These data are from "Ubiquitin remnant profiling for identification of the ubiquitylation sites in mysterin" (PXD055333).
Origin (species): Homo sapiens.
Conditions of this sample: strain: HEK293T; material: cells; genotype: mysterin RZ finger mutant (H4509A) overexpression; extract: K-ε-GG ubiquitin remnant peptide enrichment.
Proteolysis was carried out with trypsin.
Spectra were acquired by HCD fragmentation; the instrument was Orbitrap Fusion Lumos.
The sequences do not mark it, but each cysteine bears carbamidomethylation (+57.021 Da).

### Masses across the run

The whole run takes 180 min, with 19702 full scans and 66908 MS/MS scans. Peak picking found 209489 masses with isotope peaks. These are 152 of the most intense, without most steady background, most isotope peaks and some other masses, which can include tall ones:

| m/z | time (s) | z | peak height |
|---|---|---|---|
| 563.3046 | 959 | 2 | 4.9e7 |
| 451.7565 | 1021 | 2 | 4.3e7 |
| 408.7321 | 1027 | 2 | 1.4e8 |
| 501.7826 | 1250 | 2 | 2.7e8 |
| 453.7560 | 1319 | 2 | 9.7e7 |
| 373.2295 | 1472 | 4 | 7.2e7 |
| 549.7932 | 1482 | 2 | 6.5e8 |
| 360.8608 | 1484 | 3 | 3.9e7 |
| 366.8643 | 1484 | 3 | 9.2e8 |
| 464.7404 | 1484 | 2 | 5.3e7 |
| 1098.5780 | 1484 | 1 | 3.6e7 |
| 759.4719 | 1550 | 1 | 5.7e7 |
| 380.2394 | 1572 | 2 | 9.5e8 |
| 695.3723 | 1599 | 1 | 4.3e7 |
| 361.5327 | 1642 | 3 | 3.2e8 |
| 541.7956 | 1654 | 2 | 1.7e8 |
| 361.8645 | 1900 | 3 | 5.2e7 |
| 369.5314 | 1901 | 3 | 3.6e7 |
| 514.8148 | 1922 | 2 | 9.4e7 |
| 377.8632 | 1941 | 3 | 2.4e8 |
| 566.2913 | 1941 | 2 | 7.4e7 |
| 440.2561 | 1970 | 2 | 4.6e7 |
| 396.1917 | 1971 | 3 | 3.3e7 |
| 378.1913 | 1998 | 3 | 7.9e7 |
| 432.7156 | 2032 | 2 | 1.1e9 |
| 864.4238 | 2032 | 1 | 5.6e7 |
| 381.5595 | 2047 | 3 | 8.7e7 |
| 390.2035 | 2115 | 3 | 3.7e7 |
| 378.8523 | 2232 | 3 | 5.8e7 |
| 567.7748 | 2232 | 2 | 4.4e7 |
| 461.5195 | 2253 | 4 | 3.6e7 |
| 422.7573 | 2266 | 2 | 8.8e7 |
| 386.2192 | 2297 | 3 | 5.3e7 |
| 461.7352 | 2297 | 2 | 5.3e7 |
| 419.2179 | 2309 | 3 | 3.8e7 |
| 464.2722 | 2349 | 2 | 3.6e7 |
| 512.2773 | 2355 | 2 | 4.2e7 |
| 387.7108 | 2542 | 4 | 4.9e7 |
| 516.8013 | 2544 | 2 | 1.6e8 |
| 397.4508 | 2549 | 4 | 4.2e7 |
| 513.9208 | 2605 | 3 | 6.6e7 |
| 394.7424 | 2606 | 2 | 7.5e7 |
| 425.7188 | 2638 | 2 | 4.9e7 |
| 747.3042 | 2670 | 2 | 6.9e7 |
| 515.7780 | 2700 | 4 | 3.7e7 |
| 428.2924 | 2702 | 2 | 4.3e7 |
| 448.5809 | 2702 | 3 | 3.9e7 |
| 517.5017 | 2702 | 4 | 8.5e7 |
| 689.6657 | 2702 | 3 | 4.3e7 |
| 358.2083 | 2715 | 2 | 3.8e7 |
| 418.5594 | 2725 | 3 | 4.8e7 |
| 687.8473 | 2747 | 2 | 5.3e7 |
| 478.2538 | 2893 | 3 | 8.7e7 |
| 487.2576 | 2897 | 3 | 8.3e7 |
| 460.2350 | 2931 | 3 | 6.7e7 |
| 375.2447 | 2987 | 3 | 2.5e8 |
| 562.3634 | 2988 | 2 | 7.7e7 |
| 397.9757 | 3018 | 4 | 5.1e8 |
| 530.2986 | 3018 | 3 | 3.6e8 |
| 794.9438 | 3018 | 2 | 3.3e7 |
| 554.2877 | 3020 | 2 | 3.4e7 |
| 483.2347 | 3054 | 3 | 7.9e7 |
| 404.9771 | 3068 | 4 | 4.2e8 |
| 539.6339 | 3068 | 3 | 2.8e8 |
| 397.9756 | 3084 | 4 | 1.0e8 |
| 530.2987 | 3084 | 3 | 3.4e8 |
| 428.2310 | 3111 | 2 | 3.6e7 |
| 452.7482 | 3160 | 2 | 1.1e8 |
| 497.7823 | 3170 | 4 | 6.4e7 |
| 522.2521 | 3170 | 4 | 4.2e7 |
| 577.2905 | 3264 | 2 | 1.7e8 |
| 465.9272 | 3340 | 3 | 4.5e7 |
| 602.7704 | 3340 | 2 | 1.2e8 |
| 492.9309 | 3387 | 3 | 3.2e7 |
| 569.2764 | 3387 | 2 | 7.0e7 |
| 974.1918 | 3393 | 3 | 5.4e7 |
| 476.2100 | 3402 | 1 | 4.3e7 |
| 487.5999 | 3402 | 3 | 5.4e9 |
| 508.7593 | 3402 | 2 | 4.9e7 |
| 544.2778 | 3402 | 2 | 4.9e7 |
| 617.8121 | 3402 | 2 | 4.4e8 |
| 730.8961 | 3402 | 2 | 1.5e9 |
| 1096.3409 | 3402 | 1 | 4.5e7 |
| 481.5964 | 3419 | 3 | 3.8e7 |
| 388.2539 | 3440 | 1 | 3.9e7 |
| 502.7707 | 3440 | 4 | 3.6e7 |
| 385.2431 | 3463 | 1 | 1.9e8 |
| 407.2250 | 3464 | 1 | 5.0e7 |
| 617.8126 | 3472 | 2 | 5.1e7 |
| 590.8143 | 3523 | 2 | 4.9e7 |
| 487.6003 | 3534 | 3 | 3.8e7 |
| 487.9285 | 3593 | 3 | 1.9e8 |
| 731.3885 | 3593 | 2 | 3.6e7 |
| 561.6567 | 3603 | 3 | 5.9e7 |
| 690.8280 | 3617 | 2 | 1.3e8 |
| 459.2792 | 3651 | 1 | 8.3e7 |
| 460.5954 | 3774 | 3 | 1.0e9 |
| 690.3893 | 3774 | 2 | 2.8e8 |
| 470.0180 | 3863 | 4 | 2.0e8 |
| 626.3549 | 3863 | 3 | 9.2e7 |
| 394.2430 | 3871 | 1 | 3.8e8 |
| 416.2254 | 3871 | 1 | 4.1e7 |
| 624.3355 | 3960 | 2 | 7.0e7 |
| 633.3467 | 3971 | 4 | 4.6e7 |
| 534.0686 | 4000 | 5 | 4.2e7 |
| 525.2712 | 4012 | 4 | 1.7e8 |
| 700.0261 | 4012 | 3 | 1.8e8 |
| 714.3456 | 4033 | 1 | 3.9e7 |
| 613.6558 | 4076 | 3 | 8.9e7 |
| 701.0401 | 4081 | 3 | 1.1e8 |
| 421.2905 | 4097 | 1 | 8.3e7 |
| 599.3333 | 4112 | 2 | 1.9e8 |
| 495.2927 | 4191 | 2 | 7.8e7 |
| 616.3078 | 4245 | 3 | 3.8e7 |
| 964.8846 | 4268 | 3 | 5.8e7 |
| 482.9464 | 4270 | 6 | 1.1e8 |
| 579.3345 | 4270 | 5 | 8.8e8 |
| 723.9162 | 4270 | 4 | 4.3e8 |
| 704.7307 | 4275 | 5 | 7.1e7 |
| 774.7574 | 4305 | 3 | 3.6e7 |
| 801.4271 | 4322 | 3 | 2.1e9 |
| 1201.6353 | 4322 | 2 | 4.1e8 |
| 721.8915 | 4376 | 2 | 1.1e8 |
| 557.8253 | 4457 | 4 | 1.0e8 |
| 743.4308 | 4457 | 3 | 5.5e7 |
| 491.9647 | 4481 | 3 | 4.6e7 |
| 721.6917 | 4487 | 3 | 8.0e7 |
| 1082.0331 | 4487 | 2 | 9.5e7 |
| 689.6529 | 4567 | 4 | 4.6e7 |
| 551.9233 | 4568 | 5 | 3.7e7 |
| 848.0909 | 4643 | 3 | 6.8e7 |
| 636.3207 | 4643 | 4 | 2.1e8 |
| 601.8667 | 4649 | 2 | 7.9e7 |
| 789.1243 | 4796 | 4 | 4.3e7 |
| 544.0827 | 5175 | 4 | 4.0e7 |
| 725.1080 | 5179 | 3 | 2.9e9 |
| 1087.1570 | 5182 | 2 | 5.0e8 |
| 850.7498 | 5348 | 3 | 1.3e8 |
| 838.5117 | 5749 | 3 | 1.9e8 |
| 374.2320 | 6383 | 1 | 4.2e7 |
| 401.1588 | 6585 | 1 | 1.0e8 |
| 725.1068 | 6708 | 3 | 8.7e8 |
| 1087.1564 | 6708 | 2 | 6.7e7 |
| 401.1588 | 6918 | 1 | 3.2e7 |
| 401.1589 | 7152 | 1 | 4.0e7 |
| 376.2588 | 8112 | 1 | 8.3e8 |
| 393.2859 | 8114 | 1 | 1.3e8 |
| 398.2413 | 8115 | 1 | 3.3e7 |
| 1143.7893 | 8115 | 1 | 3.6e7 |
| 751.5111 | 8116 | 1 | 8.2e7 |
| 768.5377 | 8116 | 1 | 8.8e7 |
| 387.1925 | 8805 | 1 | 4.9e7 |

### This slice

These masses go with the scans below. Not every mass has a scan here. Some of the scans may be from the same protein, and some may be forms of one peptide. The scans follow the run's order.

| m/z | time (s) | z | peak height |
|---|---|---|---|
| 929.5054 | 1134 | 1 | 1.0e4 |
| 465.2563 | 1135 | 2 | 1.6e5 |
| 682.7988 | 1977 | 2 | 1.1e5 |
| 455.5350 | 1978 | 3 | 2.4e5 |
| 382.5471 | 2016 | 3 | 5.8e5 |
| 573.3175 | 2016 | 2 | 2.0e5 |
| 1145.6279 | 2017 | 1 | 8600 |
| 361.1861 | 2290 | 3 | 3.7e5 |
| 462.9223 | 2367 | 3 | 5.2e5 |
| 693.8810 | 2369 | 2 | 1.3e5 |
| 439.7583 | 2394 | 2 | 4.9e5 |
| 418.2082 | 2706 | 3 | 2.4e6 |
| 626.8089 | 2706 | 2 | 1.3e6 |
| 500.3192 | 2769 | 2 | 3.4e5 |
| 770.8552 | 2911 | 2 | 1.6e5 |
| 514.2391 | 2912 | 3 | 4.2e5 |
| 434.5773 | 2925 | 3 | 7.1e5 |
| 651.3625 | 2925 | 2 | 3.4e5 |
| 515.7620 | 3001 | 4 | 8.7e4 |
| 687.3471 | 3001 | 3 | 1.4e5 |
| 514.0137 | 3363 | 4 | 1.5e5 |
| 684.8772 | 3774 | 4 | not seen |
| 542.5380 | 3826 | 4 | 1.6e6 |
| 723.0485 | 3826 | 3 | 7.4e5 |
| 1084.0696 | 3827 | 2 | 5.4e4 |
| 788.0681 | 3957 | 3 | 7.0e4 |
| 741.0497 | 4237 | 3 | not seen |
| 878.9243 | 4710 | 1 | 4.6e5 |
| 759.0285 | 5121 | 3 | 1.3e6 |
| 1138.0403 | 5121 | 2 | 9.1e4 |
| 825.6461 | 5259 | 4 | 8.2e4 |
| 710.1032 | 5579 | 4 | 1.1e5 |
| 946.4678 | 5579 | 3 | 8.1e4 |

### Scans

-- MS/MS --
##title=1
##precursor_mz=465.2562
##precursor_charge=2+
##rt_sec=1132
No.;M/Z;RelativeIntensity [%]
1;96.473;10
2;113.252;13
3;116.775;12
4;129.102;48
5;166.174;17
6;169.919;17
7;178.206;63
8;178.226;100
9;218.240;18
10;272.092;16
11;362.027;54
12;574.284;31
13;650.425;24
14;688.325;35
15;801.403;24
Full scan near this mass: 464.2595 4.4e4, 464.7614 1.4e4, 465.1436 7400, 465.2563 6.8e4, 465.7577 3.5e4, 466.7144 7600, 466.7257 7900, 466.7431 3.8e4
Possible identities: {"KINPENSK": "90%"}
From: Nuclear migration protein nudC (NUDC, Q9Y266)
Fragment matches: 574.284 y5; 688.325 y6; 801.403 y7; 129.102 y1-H2O

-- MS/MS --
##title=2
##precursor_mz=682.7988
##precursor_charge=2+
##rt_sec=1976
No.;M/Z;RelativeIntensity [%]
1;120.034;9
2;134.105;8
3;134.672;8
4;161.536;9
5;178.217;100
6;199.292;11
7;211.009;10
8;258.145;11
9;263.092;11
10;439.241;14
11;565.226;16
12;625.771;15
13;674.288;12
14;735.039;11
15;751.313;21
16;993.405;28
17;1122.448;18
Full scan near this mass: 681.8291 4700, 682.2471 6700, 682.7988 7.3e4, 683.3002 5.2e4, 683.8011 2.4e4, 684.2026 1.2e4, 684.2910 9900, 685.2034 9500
Possible identities: {"K[+114.0429]ENQWCEEK": "99%"}
From: S-phase kinase-associated protein 1 (SKP1, P63208)
Fragment matches: 565.226 y4; 751.313 y5; 993.405 y7; 1122.448 y8; 258.145 y2-H2O; 674.288 p-NH3²⁺

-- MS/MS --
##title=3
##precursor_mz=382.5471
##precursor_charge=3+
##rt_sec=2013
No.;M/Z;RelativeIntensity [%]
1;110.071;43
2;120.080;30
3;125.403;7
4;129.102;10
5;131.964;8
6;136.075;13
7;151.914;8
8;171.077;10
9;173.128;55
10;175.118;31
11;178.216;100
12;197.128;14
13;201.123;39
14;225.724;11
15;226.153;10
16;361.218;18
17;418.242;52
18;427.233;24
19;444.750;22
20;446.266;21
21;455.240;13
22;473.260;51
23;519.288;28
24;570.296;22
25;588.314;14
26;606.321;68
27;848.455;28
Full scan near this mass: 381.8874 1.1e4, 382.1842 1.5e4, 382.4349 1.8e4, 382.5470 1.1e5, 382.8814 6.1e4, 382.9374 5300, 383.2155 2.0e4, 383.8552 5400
Possible identities: {"ISPK[+114.0429]STGSVR": "99%"}
From: ATP-binding cassette sub-family E member 1 (ABCE1, P61221)
Fragment matches: 175.118 y1; 361.218 y3; 418.242 y4; 519.288 y5; 606.321 y6; 848.455 y7; 473.260 y8²⁺; 201.123 b2; 588.314 y6-H2O; 173.128 a2

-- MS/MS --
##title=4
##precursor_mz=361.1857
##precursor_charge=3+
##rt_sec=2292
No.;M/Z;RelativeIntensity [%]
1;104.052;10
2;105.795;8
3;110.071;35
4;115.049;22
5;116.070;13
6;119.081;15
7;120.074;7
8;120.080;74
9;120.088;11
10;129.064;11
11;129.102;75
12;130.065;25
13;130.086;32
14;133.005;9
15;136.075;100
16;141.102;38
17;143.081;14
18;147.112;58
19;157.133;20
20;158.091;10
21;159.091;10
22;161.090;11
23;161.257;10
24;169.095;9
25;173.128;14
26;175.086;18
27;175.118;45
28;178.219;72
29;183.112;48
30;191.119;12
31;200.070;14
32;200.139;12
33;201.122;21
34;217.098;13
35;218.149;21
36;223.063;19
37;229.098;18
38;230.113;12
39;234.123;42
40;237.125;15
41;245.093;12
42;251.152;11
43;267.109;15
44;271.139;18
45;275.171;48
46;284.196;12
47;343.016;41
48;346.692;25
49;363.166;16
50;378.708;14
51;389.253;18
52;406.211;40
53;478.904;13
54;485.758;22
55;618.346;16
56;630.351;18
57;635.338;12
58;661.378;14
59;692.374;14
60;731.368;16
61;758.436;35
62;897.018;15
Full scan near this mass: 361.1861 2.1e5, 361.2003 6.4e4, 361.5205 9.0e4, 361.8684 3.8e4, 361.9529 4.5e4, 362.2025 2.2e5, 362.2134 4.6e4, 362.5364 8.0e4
Possible identities: no peptide assigned

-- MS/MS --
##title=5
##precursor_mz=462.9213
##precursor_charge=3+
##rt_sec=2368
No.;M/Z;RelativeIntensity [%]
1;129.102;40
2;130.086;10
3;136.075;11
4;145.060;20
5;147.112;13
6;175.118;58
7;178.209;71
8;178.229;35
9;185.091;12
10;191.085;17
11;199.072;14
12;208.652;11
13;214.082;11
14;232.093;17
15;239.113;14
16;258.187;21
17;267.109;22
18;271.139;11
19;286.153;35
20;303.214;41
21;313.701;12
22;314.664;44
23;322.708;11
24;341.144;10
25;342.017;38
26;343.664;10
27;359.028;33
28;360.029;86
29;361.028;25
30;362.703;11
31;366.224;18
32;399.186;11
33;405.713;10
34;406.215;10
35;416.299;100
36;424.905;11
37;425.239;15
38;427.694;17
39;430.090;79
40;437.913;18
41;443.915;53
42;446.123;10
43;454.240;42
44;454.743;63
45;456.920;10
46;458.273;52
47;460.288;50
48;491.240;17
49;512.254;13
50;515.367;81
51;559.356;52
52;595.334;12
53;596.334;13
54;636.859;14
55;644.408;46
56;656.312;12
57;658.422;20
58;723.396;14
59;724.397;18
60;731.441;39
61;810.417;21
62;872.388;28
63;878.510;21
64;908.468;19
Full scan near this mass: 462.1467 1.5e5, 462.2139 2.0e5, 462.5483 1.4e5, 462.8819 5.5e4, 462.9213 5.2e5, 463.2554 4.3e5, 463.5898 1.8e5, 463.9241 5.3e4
Possible identities: {"HEK[+114.0429]FSEVLKR": "99%"}
From: Creatine kinase B-type (CKB, P12277)
Fragment matches: 175.118 y1; 303.214 y2; 416.299 y3; 208.652 y3²⁺; 515.367 y4; 258.187 y4²⁺; 644.408 y5; 322.708 y5²⁺; 731.441 y6; 366.224 y6²⁺; 878.510 y7; 267.109 b2; 656.312 b4; 872.388 b6; 313.701 y5-H2O²⁺; 491.240 b3-H2O; 427.694 b6-H2O²⁺; 239.113 a2; 456.920 p-H2O³⁺

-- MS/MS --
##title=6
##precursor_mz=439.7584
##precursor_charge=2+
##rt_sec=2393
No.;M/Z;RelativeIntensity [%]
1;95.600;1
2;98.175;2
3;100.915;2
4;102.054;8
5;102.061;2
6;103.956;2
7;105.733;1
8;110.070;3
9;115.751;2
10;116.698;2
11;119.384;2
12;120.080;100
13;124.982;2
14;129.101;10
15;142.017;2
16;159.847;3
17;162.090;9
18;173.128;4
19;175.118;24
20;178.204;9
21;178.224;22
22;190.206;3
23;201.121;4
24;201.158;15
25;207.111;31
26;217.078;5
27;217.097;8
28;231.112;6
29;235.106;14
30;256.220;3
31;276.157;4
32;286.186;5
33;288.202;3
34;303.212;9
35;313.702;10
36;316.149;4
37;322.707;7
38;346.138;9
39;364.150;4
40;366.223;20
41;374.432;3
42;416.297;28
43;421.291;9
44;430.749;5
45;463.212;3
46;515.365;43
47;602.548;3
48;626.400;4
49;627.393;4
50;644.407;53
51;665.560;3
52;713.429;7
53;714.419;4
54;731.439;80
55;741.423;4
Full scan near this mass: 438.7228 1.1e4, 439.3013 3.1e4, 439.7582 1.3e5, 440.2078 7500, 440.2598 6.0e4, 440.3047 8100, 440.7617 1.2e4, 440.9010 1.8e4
Compared with scan 5, this peptide measures about 508.24 Da lighter. Recurring here: scan 5's y1, y2, y3, y4, y5, y5²⁺, y6 and y6²⁺. Shifted by that mass: that scan's b6 to 364.150 (b3 here).
Possible identities: {"FSEVLKR": "99%"}
From: Creatine kinase B-type (CKB, P12277)
Fragment matches: 175.118 y1; 303.212 y2; 416.297 y3; 515.365 y4; 644.407 y5; 322.707 y5²⁺; 731.439 y6; 366.223 y6²⁺; 235.106 b2; 364.150 b3; 463.212 b4; 286.186 y2-NH3; 626.400 y5-H2O; 313.702 y5-H2O²⁺; 713.429 y6-H2O; 217.097 b2-H2O; 346.138 b3-H2O; 207.111 a2; 430.749 p-H2O²⁺; 316.149 SEV internal; 102.054 imm. E; 120.080 imm. F

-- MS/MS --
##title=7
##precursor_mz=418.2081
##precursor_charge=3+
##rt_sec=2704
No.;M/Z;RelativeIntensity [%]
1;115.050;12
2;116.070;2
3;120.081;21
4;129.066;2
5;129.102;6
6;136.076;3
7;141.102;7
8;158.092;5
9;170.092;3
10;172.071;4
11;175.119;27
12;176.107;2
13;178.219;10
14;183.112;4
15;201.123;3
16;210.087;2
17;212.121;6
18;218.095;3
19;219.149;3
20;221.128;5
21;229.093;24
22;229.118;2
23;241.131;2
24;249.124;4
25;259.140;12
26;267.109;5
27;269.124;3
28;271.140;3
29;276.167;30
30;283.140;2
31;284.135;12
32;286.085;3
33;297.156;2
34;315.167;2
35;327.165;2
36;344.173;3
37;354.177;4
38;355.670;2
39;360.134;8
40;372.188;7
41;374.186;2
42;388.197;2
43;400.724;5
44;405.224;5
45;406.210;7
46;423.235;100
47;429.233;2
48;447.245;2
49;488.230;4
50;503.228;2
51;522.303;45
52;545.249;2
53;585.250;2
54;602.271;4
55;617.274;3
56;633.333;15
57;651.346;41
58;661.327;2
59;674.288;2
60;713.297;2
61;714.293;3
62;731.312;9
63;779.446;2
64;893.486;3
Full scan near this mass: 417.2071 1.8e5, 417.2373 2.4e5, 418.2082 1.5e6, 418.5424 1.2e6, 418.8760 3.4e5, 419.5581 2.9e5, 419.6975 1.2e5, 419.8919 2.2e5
Possible identities: {"GGNMK[+114.0429]EVFTR": "99%"}
From: Creatine kinase B-type (CKB, P12277)
Fragment matches: 175.119 y1; 276.167 y2; 423.235 y3; 212.121 y3²⁺; 522.303 y4; 651.346 y5; 893.486 y6; 447.245 y6²⁺; 115.050 b2; 229.093 b3; 360.134 b4; 602.271 b5; 731.312 b6; 158.092 y1-NH3; 259.140 y2-NH3; 405.224 y3-H2O; 406.210 y3-NH3; 633.333 y5-H2O; 585.250 b5-NH3; 713.297 b6-H2O; 714.293 b6-NH3; 172.071 GN internal; 201.123 EV-CO internal; 221.128 FT-CO internal; 229.118 EV internal; 249.124 FT internal; 354.177 K[+114.0429]E-H2O internal; 372.188 K[+114.0429]E internal; 374.186 MK[+114.0429] internal; 488.230 NMK[+114.0429] internal; 503.228 MK[+114.0429]E internal; 545.249 GNMK[+114.0429] internal; 617.274 NMK[+114.0429]E internal; 120.081 imm. F

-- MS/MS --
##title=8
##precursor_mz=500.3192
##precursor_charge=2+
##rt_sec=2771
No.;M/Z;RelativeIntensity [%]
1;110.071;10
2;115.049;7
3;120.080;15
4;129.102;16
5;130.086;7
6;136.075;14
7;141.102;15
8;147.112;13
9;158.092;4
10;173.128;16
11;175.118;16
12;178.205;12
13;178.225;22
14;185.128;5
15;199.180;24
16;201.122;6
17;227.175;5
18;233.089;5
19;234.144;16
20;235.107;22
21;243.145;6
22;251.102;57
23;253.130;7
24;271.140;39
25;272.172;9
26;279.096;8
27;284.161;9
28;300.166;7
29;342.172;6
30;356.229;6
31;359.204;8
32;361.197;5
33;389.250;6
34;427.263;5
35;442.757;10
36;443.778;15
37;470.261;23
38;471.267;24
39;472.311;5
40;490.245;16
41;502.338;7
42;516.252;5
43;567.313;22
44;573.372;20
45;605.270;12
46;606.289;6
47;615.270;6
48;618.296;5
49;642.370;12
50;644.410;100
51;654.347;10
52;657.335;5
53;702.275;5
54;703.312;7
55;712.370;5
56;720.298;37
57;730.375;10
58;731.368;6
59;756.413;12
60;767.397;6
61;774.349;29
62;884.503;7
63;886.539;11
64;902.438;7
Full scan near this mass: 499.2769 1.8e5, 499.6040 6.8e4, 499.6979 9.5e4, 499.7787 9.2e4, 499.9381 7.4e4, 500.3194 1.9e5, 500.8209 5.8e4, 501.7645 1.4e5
Possible identities: {"LK[+114.0429]AAITIR": "99%"}
From: ATP-binding cassette sub-family E member 1 (ABCE1, P61221)
Fragment matches: 175.118 y1; 389.250 y3; 502.338 y4; 573.372 y5; 644.410 y6; 886.539 y7; 443.778 y7²⁺; 356.229 b2; 427.263 b3; 158.092 y1-NH3
Likely co-fragmented peptide: DYDDMSPR/2 at m/z 499.70, with 272.172 y2; 279.096 b2; 359.204 y3; 490.245 y4; 605.270 y5; 720.298 y6

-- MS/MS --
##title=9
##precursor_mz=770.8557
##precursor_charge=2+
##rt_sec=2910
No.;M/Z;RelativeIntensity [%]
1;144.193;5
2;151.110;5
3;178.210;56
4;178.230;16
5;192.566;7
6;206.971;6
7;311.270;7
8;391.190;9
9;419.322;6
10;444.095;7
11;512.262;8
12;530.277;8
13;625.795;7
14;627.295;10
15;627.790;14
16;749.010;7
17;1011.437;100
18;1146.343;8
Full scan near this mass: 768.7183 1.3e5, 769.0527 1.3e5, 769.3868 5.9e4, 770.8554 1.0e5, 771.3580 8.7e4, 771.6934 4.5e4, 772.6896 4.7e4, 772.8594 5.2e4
Possible identities: {"WTK[+114.0429]PSSFSDSER": "90%"}
From: LEM domain-containing protein 2 (LEMD2, Q8NC56)
Fragment matches: 391.190 y3; 1011.437 y9; 627.295 y10²⁺; 530.277 b3; 512.262 b3-H2O; 627.790 y10²⁺ iso1

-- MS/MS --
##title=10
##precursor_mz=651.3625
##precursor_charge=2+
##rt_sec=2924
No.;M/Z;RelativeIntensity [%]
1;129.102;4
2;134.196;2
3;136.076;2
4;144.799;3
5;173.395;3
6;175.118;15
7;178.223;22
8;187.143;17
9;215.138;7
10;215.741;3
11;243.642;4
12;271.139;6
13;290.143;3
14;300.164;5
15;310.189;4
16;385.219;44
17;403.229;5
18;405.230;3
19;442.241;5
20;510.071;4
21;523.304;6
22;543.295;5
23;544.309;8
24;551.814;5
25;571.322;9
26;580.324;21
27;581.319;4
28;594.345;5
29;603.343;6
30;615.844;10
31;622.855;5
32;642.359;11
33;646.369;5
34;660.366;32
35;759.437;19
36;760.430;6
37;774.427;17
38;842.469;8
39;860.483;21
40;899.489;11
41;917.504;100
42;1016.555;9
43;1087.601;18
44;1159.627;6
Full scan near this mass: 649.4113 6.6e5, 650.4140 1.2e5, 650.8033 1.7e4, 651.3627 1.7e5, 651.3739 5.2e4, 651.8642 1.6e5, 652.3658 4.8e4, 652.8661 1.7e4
Possible identities: {"AAK[+114.0429]GTVGSILDR": "99%"}
From: ATP-binding cassette sub-family E member 1 (ABCE1, P61221)
Fragment matches: 175.118 y1; 290.143 y2; 403.229 y3; 603.343 y5; 660.366 y6; 759.437 y7; 860.483 y8; 917.504 y9; 1159.627 y10; 580.324 y10²⁺; 615.844 y11²⁺; 385.219 b3; 442.241 b4; 543.295 b5; 642.359 b6; 899.489 b9; 842.469 y8-H2O; 571.322 y10-H2O²⁺; 300.164 K[+114.0429]G internal

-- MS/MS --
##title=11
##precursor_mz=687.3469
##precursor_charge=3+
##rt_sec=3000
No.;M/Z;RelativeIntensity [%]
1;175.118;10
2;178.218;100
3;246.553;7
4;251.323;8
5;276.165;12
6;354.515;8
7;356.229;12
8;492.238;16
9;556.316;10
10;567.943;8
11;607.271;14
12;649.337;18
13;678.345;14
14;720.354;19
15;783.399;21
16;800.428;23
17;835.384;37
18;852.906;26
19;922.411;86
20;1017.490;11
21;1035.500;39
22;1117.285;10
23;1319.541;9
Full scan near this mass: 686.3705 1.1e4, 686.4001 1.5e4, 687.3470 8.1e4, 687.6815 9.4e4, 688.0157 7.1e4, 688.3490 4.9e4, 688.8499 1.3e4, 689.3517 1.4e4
Possible identities: {"KINPENSK[+114.0429]LSDLDSETR": "95%"}
From: Nuclear migration protein nudC (NUDC, Q9Y266)
Fragment matches: 175.118 y1; 276.165 y2; 492.238 y4; 607.271 y5; 720.354 y6; 835.384 y7; 922.411 y8; 1035.500 y9; 852.906 y14²⁺; 356.229 b3; 783.399 b7; 1017.490 y9-H2O; 678.345 b6-H2O

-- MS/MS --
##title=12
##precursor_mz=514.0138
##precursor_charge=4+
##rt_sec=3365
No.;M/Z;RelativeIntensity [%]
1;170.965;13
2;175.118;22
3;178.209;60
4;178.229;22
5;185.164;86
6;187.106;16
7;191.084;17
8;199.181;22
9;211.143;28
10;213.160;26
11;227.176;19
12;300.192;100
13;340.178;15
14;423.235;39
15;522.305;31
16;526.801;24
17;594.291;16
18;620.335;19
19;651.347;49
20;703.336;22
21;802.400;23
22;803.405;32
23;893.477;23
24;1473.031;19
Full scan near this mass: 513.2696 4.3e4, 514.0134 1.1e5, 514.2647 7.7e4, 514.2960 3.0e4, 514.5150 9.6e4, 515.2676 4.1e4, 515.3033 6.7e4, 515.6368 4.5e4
Possible identities: {"VISMQK[+114.0429]GGNMK[+114.0429]EVFTR": "35%"}
From: Creatine kinase B-type (CKB, P12277), if the peptide is right
Fragment matches: 175.118 y1; 423.235 y3; 522.305 y4; 651.347 y5; 893.477 y6; 213.160 b2; 300.192 b3; 185.164 a2

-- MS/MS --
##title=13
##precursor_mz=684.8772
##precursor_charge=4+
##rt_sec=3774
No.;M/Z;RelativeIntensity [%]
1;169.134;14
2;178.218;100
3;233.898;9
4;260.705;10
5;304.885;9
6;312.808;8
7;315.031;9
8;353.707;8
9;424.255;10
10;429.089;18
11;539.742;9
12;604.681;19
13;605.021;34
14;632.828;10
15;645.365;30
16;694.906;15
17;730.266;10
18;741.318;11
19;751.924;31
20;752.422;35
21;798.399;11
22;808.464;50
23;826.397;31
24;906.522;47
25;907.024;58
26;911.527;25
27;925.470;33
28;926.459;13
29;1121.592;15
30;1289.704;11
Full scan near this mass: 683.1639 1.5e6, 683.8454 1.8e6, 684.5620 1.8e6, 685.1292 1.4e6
Possible identities: {"LKPDEGGEVPVLNVSYKPQK[+114.0429]ISPK": "55%", "LKPDEGGEVPVLNVSYKPQKISPK[+114.0429]": "30%"}
Positional isomers that this scan does not fully resolve.
From: ATP-binding cassette sub-family E member 1 (ABCE1, P61221)
Fragment matches for the first candidate: 911.527 y7; 1289.704 y10; 645.365 y10²⁺; 694.906 y11²⁺; 751.924 y12²⁺; 808.464 y13²⁺; 906.522 y15²⁺; 604.681 y15³⁺; 826.397 b8; 925.470 b9; 1121.592 b11; 798.399 a8; 424.255 PVLN internal; 605.021 y15³⁺ iso1; 752.422 y12²⁺ iso1; 907.024 y15²⁺ iso1

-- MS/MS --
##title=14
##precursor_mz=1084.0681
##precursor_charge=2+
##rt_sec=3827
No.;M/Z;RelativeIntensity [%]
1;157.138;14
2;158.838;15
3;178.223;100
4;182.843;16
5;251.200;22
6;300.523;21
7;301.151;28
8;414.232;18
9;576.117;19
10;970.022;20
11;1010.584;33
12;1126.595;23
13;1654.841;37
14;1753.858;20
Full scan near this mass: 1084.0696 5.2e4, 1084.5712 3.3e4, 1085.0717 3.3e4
Possible identities: {"TQAIVCQQLDLTHLK[+114.0429]ER": "90%"}
From: ATP-binding cassette sub-family E member 1 (ABCE1, P61221)
Fragment matches: 1010.584 y7; 1654.841 y12; 301.151 b3; 414.232 b4

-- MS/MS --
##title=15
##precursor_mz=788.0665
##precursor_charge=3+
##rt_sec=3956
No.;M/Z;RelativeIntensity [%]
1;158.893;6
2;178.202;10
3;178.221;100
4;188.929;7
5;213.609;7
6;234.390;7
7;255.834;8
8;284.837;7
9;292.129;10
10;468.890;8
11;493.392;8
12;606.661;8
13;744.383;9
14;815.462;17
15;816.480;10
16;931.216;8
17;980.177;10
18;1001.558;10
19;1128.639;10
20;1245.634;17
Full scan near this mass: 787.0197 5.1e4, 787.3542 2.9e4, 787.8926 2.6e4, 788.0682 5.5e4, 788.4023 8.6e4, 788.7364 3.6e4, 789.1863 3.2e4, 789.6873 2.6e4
Possible identities: {"YQQDQIVK[+114.0429]EDSVEAVGAQLK": "90%"}
From: Phosphatidylinositol 3-kinase regulatory subunit beta (PIK3R2, O00459)
Fragment matches: 815.462 y8; 1001.558 y10; 1245.634 y12; 744.383 y13²⁺; 292.129 b2

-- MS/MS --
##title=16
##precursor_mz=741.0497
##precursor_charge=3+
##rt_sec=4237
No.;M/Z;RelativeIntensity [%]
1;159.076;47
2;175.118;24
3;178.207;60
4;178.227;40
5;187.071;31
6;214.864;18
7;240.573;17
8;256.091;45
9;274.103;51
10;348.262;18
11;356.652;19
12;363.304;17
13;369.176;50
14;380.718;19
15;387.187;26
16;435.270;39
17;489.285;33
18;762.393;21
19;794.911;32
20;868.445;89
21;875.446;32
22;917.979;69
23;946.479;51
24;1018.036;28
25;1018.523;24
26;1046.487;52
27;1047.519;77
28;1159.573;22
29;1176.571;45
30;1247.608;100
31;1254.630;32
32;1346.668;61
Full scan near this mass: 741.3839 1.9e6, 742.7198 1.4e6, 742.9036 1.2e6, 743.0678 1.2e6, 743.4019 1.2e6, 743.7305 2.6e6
Possible identities: {"DASLVFK[+114.0429]VAETANEEEVKK": "99%"}
From: ATP-binding cassette sub-family E member 1 (ABCE1, P61221)
Fragment matches: 946.479 y8; 1047.519 y9; 1176.571 y10; 1247.608 y11; 1346.668 y12; 794.911 y13²⁺; 868.445 y14²⁺; 917.979 y15²⁺; 1018.036 y17²⁺; 187.071 b2; 274.103 b3; 387.187 b4; 256.091 b3-H2O; 369.176 b4-H2O; 159.076 a2

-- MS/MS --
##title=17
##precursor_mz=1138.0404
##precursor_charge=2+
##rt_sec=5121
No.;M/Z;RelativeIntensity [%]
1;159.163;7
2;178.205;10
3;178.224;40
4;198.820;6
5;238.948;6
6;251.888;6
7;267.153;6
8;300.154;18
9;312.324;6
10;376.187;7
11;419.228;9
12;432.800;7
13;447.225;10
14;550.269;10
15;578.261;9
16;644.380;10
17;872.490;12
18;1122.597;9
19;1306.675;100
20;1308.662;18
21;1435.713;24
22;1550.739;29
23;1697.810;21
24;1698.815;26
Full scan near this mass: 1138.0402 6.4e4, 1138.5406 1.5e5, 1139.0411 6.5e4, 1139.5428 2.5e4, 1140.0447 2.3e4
Possible identities: {"ADIFMFDEPSSYLDVK[+114.0429]QR": "99%"}
From: ATP-binding cassette sub-family E member 1 (ABCE1, P61221)
Fragment matches: 644.380 y4; 872.490 y6; 1122.597 y8; 1306.675 y10; 1435.713 y11; 1550.739 y12; 1697.810 y13; 300.154 b3; 447.225 b4; 578.261 b5; 419.228 a4; 550.269 a5; 376.187 DIF internal; 1698.815 y13 iso1

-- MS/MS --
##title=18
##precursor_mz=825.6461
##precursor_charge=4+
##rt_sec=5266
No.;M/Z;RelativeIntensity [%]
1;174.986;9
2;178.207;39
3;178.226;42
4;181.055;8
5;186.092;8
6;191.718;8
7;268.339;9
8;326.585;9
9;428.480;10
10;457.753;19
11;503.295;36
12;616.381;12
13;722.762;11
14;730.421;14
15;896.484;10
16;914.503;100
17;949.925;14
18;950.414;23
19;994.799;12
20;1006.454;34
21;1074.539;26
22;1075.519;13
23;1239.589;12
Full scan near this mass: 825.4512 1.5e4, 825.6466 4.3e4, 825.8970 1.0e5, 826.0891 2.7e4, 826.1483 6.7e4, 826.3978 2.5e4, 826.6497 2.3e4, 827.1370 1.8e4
Possible identities: {"SK[+114.0429]DYEFM[+15.9949]WNPHLGYILTCPSNLGTGLR": "90%"}
From: Creatine kinase B-type (CKB, P12277)
Fragment matches: 503.295 y5; 616.381 y6; 730.421 y7; 914.503 y9; 457.753 y9²⁺; 1074.539 y10; 949.925 b14²⁺; 1006.454 b15²⁺; 896.484 y9-H2O

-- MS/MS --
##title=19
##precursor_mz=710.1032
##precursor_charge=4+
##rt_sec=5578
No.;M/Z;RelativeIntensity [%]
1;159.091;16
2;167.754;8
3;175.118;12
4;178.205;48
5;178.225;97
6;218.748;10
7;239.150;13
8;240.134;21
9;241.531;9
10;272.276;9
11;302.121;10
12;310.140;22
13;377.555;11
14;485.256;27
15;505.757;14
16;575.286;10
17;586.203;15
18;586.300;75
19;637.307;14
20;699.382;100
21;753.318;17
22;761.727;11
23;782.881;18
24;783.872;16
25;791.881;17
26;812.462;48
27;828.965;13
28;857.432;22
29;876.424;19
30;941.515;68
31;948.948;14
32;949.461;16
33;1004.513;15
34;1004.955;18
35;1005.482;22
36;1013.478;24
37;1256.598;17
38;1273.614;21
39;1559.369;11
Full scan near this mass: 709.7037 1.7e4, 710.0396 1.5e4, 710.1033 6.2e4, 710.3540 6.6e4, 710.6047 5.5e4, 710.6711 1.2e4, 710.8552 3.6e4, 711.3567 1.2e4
Possible identities: {"QKPNLGK[+114.0429]YDDPPDWQEILTYFR": "85%", "QK[+114.0429]PNLGKYDDPPDWQEILTYFR": "5%"}
Positional isomers that this scan does not fully resolve.
From: ATP-binding cassette sub-family E member 1 (ABCE1, P61221)
Fragment matches for the first candidate: 175.118 y1; 485.256 y3; 586.300 y4; 699.382 y5; 812.462 y6; 941.515 y7; 782.881 y12²⁺; 1273.614 b10; 637.307 b10²⁺; 791.881 b13²⁺; 948.948 b15²⁺; 1013.478 b16²⁺; 239.150 b2-H2O; 240.134 b2-NH3; 1256.598 b10-NH3; 1004.955 b16-NH3²⁺; 310.140 DPP internal; 753.318 PPDWQE internal; 159.091 imm. W

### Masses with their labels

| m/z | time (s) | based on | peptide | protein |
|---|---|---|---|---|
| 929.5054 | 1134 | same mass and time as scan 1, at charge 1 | KINPENSK | NUDC |
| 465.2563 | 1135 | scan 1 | KINPENSK | NUDC |
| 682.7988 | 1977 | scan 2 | K[+114.0429]ENQWCEEK | SKP1 |
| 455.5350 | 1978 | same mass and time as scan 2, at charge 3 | K[+114.0429]ENQWCEEK | SKP1 |
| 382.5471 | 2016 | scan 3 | ISPK[+114.0429]STGSVR | ABCE1 |
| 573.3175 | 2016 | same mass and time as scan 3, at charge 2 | ISPK[+114.0429]STGSVR | ABCE1 |
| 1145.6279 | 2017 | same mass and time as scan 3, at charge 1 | ISPK[+114.0429]STGSVR | ABCE1 |
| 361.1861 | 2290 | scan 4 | unassigned | - |
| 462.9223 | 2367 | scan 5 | HEK[+114.0429]FSEVLKR | CKB |
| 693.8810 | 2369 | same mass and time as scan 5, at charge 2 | HEK[+114.0429]FSEVLKR | CKB |
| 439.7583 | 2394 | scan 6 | FSEVLKR | CKB |
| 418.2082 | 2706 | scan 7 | GGNMK[+114.0429]EVFTR | CKB |
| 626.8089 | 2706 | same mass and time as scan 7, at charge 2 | GGNMK[+114.0429]EVFTR | CKB |
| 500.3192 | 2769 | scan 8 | LK[+114.0429]AAITIR | ABCE1 |
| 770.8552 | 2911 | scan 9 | WTK[+114.0429]PSSFSDSER | LEMD2 |
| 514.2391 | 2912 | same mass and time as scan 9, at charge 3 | WTK[+114.0429]PSSFSDSER | LEMD2 |
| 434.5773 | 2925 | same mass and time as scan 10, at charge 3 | AAK[+114.0429]GTVGSILDR | ABCE1 |
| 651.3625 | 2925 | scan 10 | AAK[+114.0429]GTVGSILDR | ABCE1 |
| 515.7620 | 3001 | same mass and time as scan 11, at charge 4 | KINPENSK[+114.0429]LSDLDSETR | NUDC |
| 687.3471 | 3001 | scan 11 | KINPENSK[+114.0429]LSDLDSETR | NUDC |
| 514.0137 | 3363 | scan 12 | VISMQK[+114.0429]GGNMK[+114.0429]EVFTR (only a guess) | CKB, if the peptide is right |
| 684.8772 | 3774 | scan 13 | LKPDEGGEVPVLNVSYKPQK[+114.0429]ISPK (site uncertain) | ABCE1 |
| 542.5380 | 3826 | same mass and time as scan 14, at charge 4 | TQAIVCQQLDLTHLK[+114.0429]ER | ABCE1 |
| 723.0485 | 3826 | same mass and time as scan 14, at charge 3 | TQAIVCQQLDLTHLK[+114.0429]ER | ABCE1 |
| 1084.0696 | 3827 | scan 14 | TQAIVCQQLDLTHLK[+114.0429]ER | ABCE1 |
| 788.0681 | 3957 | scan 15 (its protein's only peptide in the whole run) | YQQDQIVK[+114.0429]EDSVEAVGAQLK | PIK3R2 (rests on one peptide) |
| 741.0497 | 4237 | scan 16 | DASLVFK[+114.0429]VAETANEEEVKK | ABCE1 |
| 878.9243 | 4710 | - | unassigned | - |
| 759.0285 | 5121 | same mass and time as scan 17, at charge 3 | ADIFMFDEPSSYLDVK[+114.0429]QR | ABCE1 |
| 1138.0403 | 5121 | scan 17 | ADIFMFDEPSSYLDVK[+114.0429]QR | ABCE1 |
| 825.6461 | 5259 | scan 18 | SK[+114.0429]DYEFM[+15.9949]WNPHLGYILTCPSNLGTGLR | CKB |
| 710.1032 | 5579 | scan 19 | QKPNLGK[+114.0429]YDDPPDWQEILTYFR (site uncertain) | ABCE1 |
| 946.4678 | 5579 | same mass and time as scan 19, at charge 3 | QKPNLGK[+114.0429]YDDPPDWQEILTYFR (site uncertain) | ABCE1 |

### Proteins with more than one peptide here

- Scans 1 and 11: 2 peptides of Nuclear migration protein nudC (NUDC, Q9Y266). These scans cover residues 268-284 of its 331 residues.
- Scans 3, 8, 10, 13, 14, 16, 17 and 19: 8 peptides of ATP-binding cassette sub-family E member 1 (ABCE1, P61221). These scans cover residues 127-148, 179-190, 196-212, 235-260, 326-344 and 396-425 of its 599 residues.
- Scans 5, 6, 7 and 18: 4 peptides of Creatine kinase B-type (CKB, P12277). These scans cover residues 243-252, 266-292 and 305-314 of its 381 residues. Scan 12 may belong here too.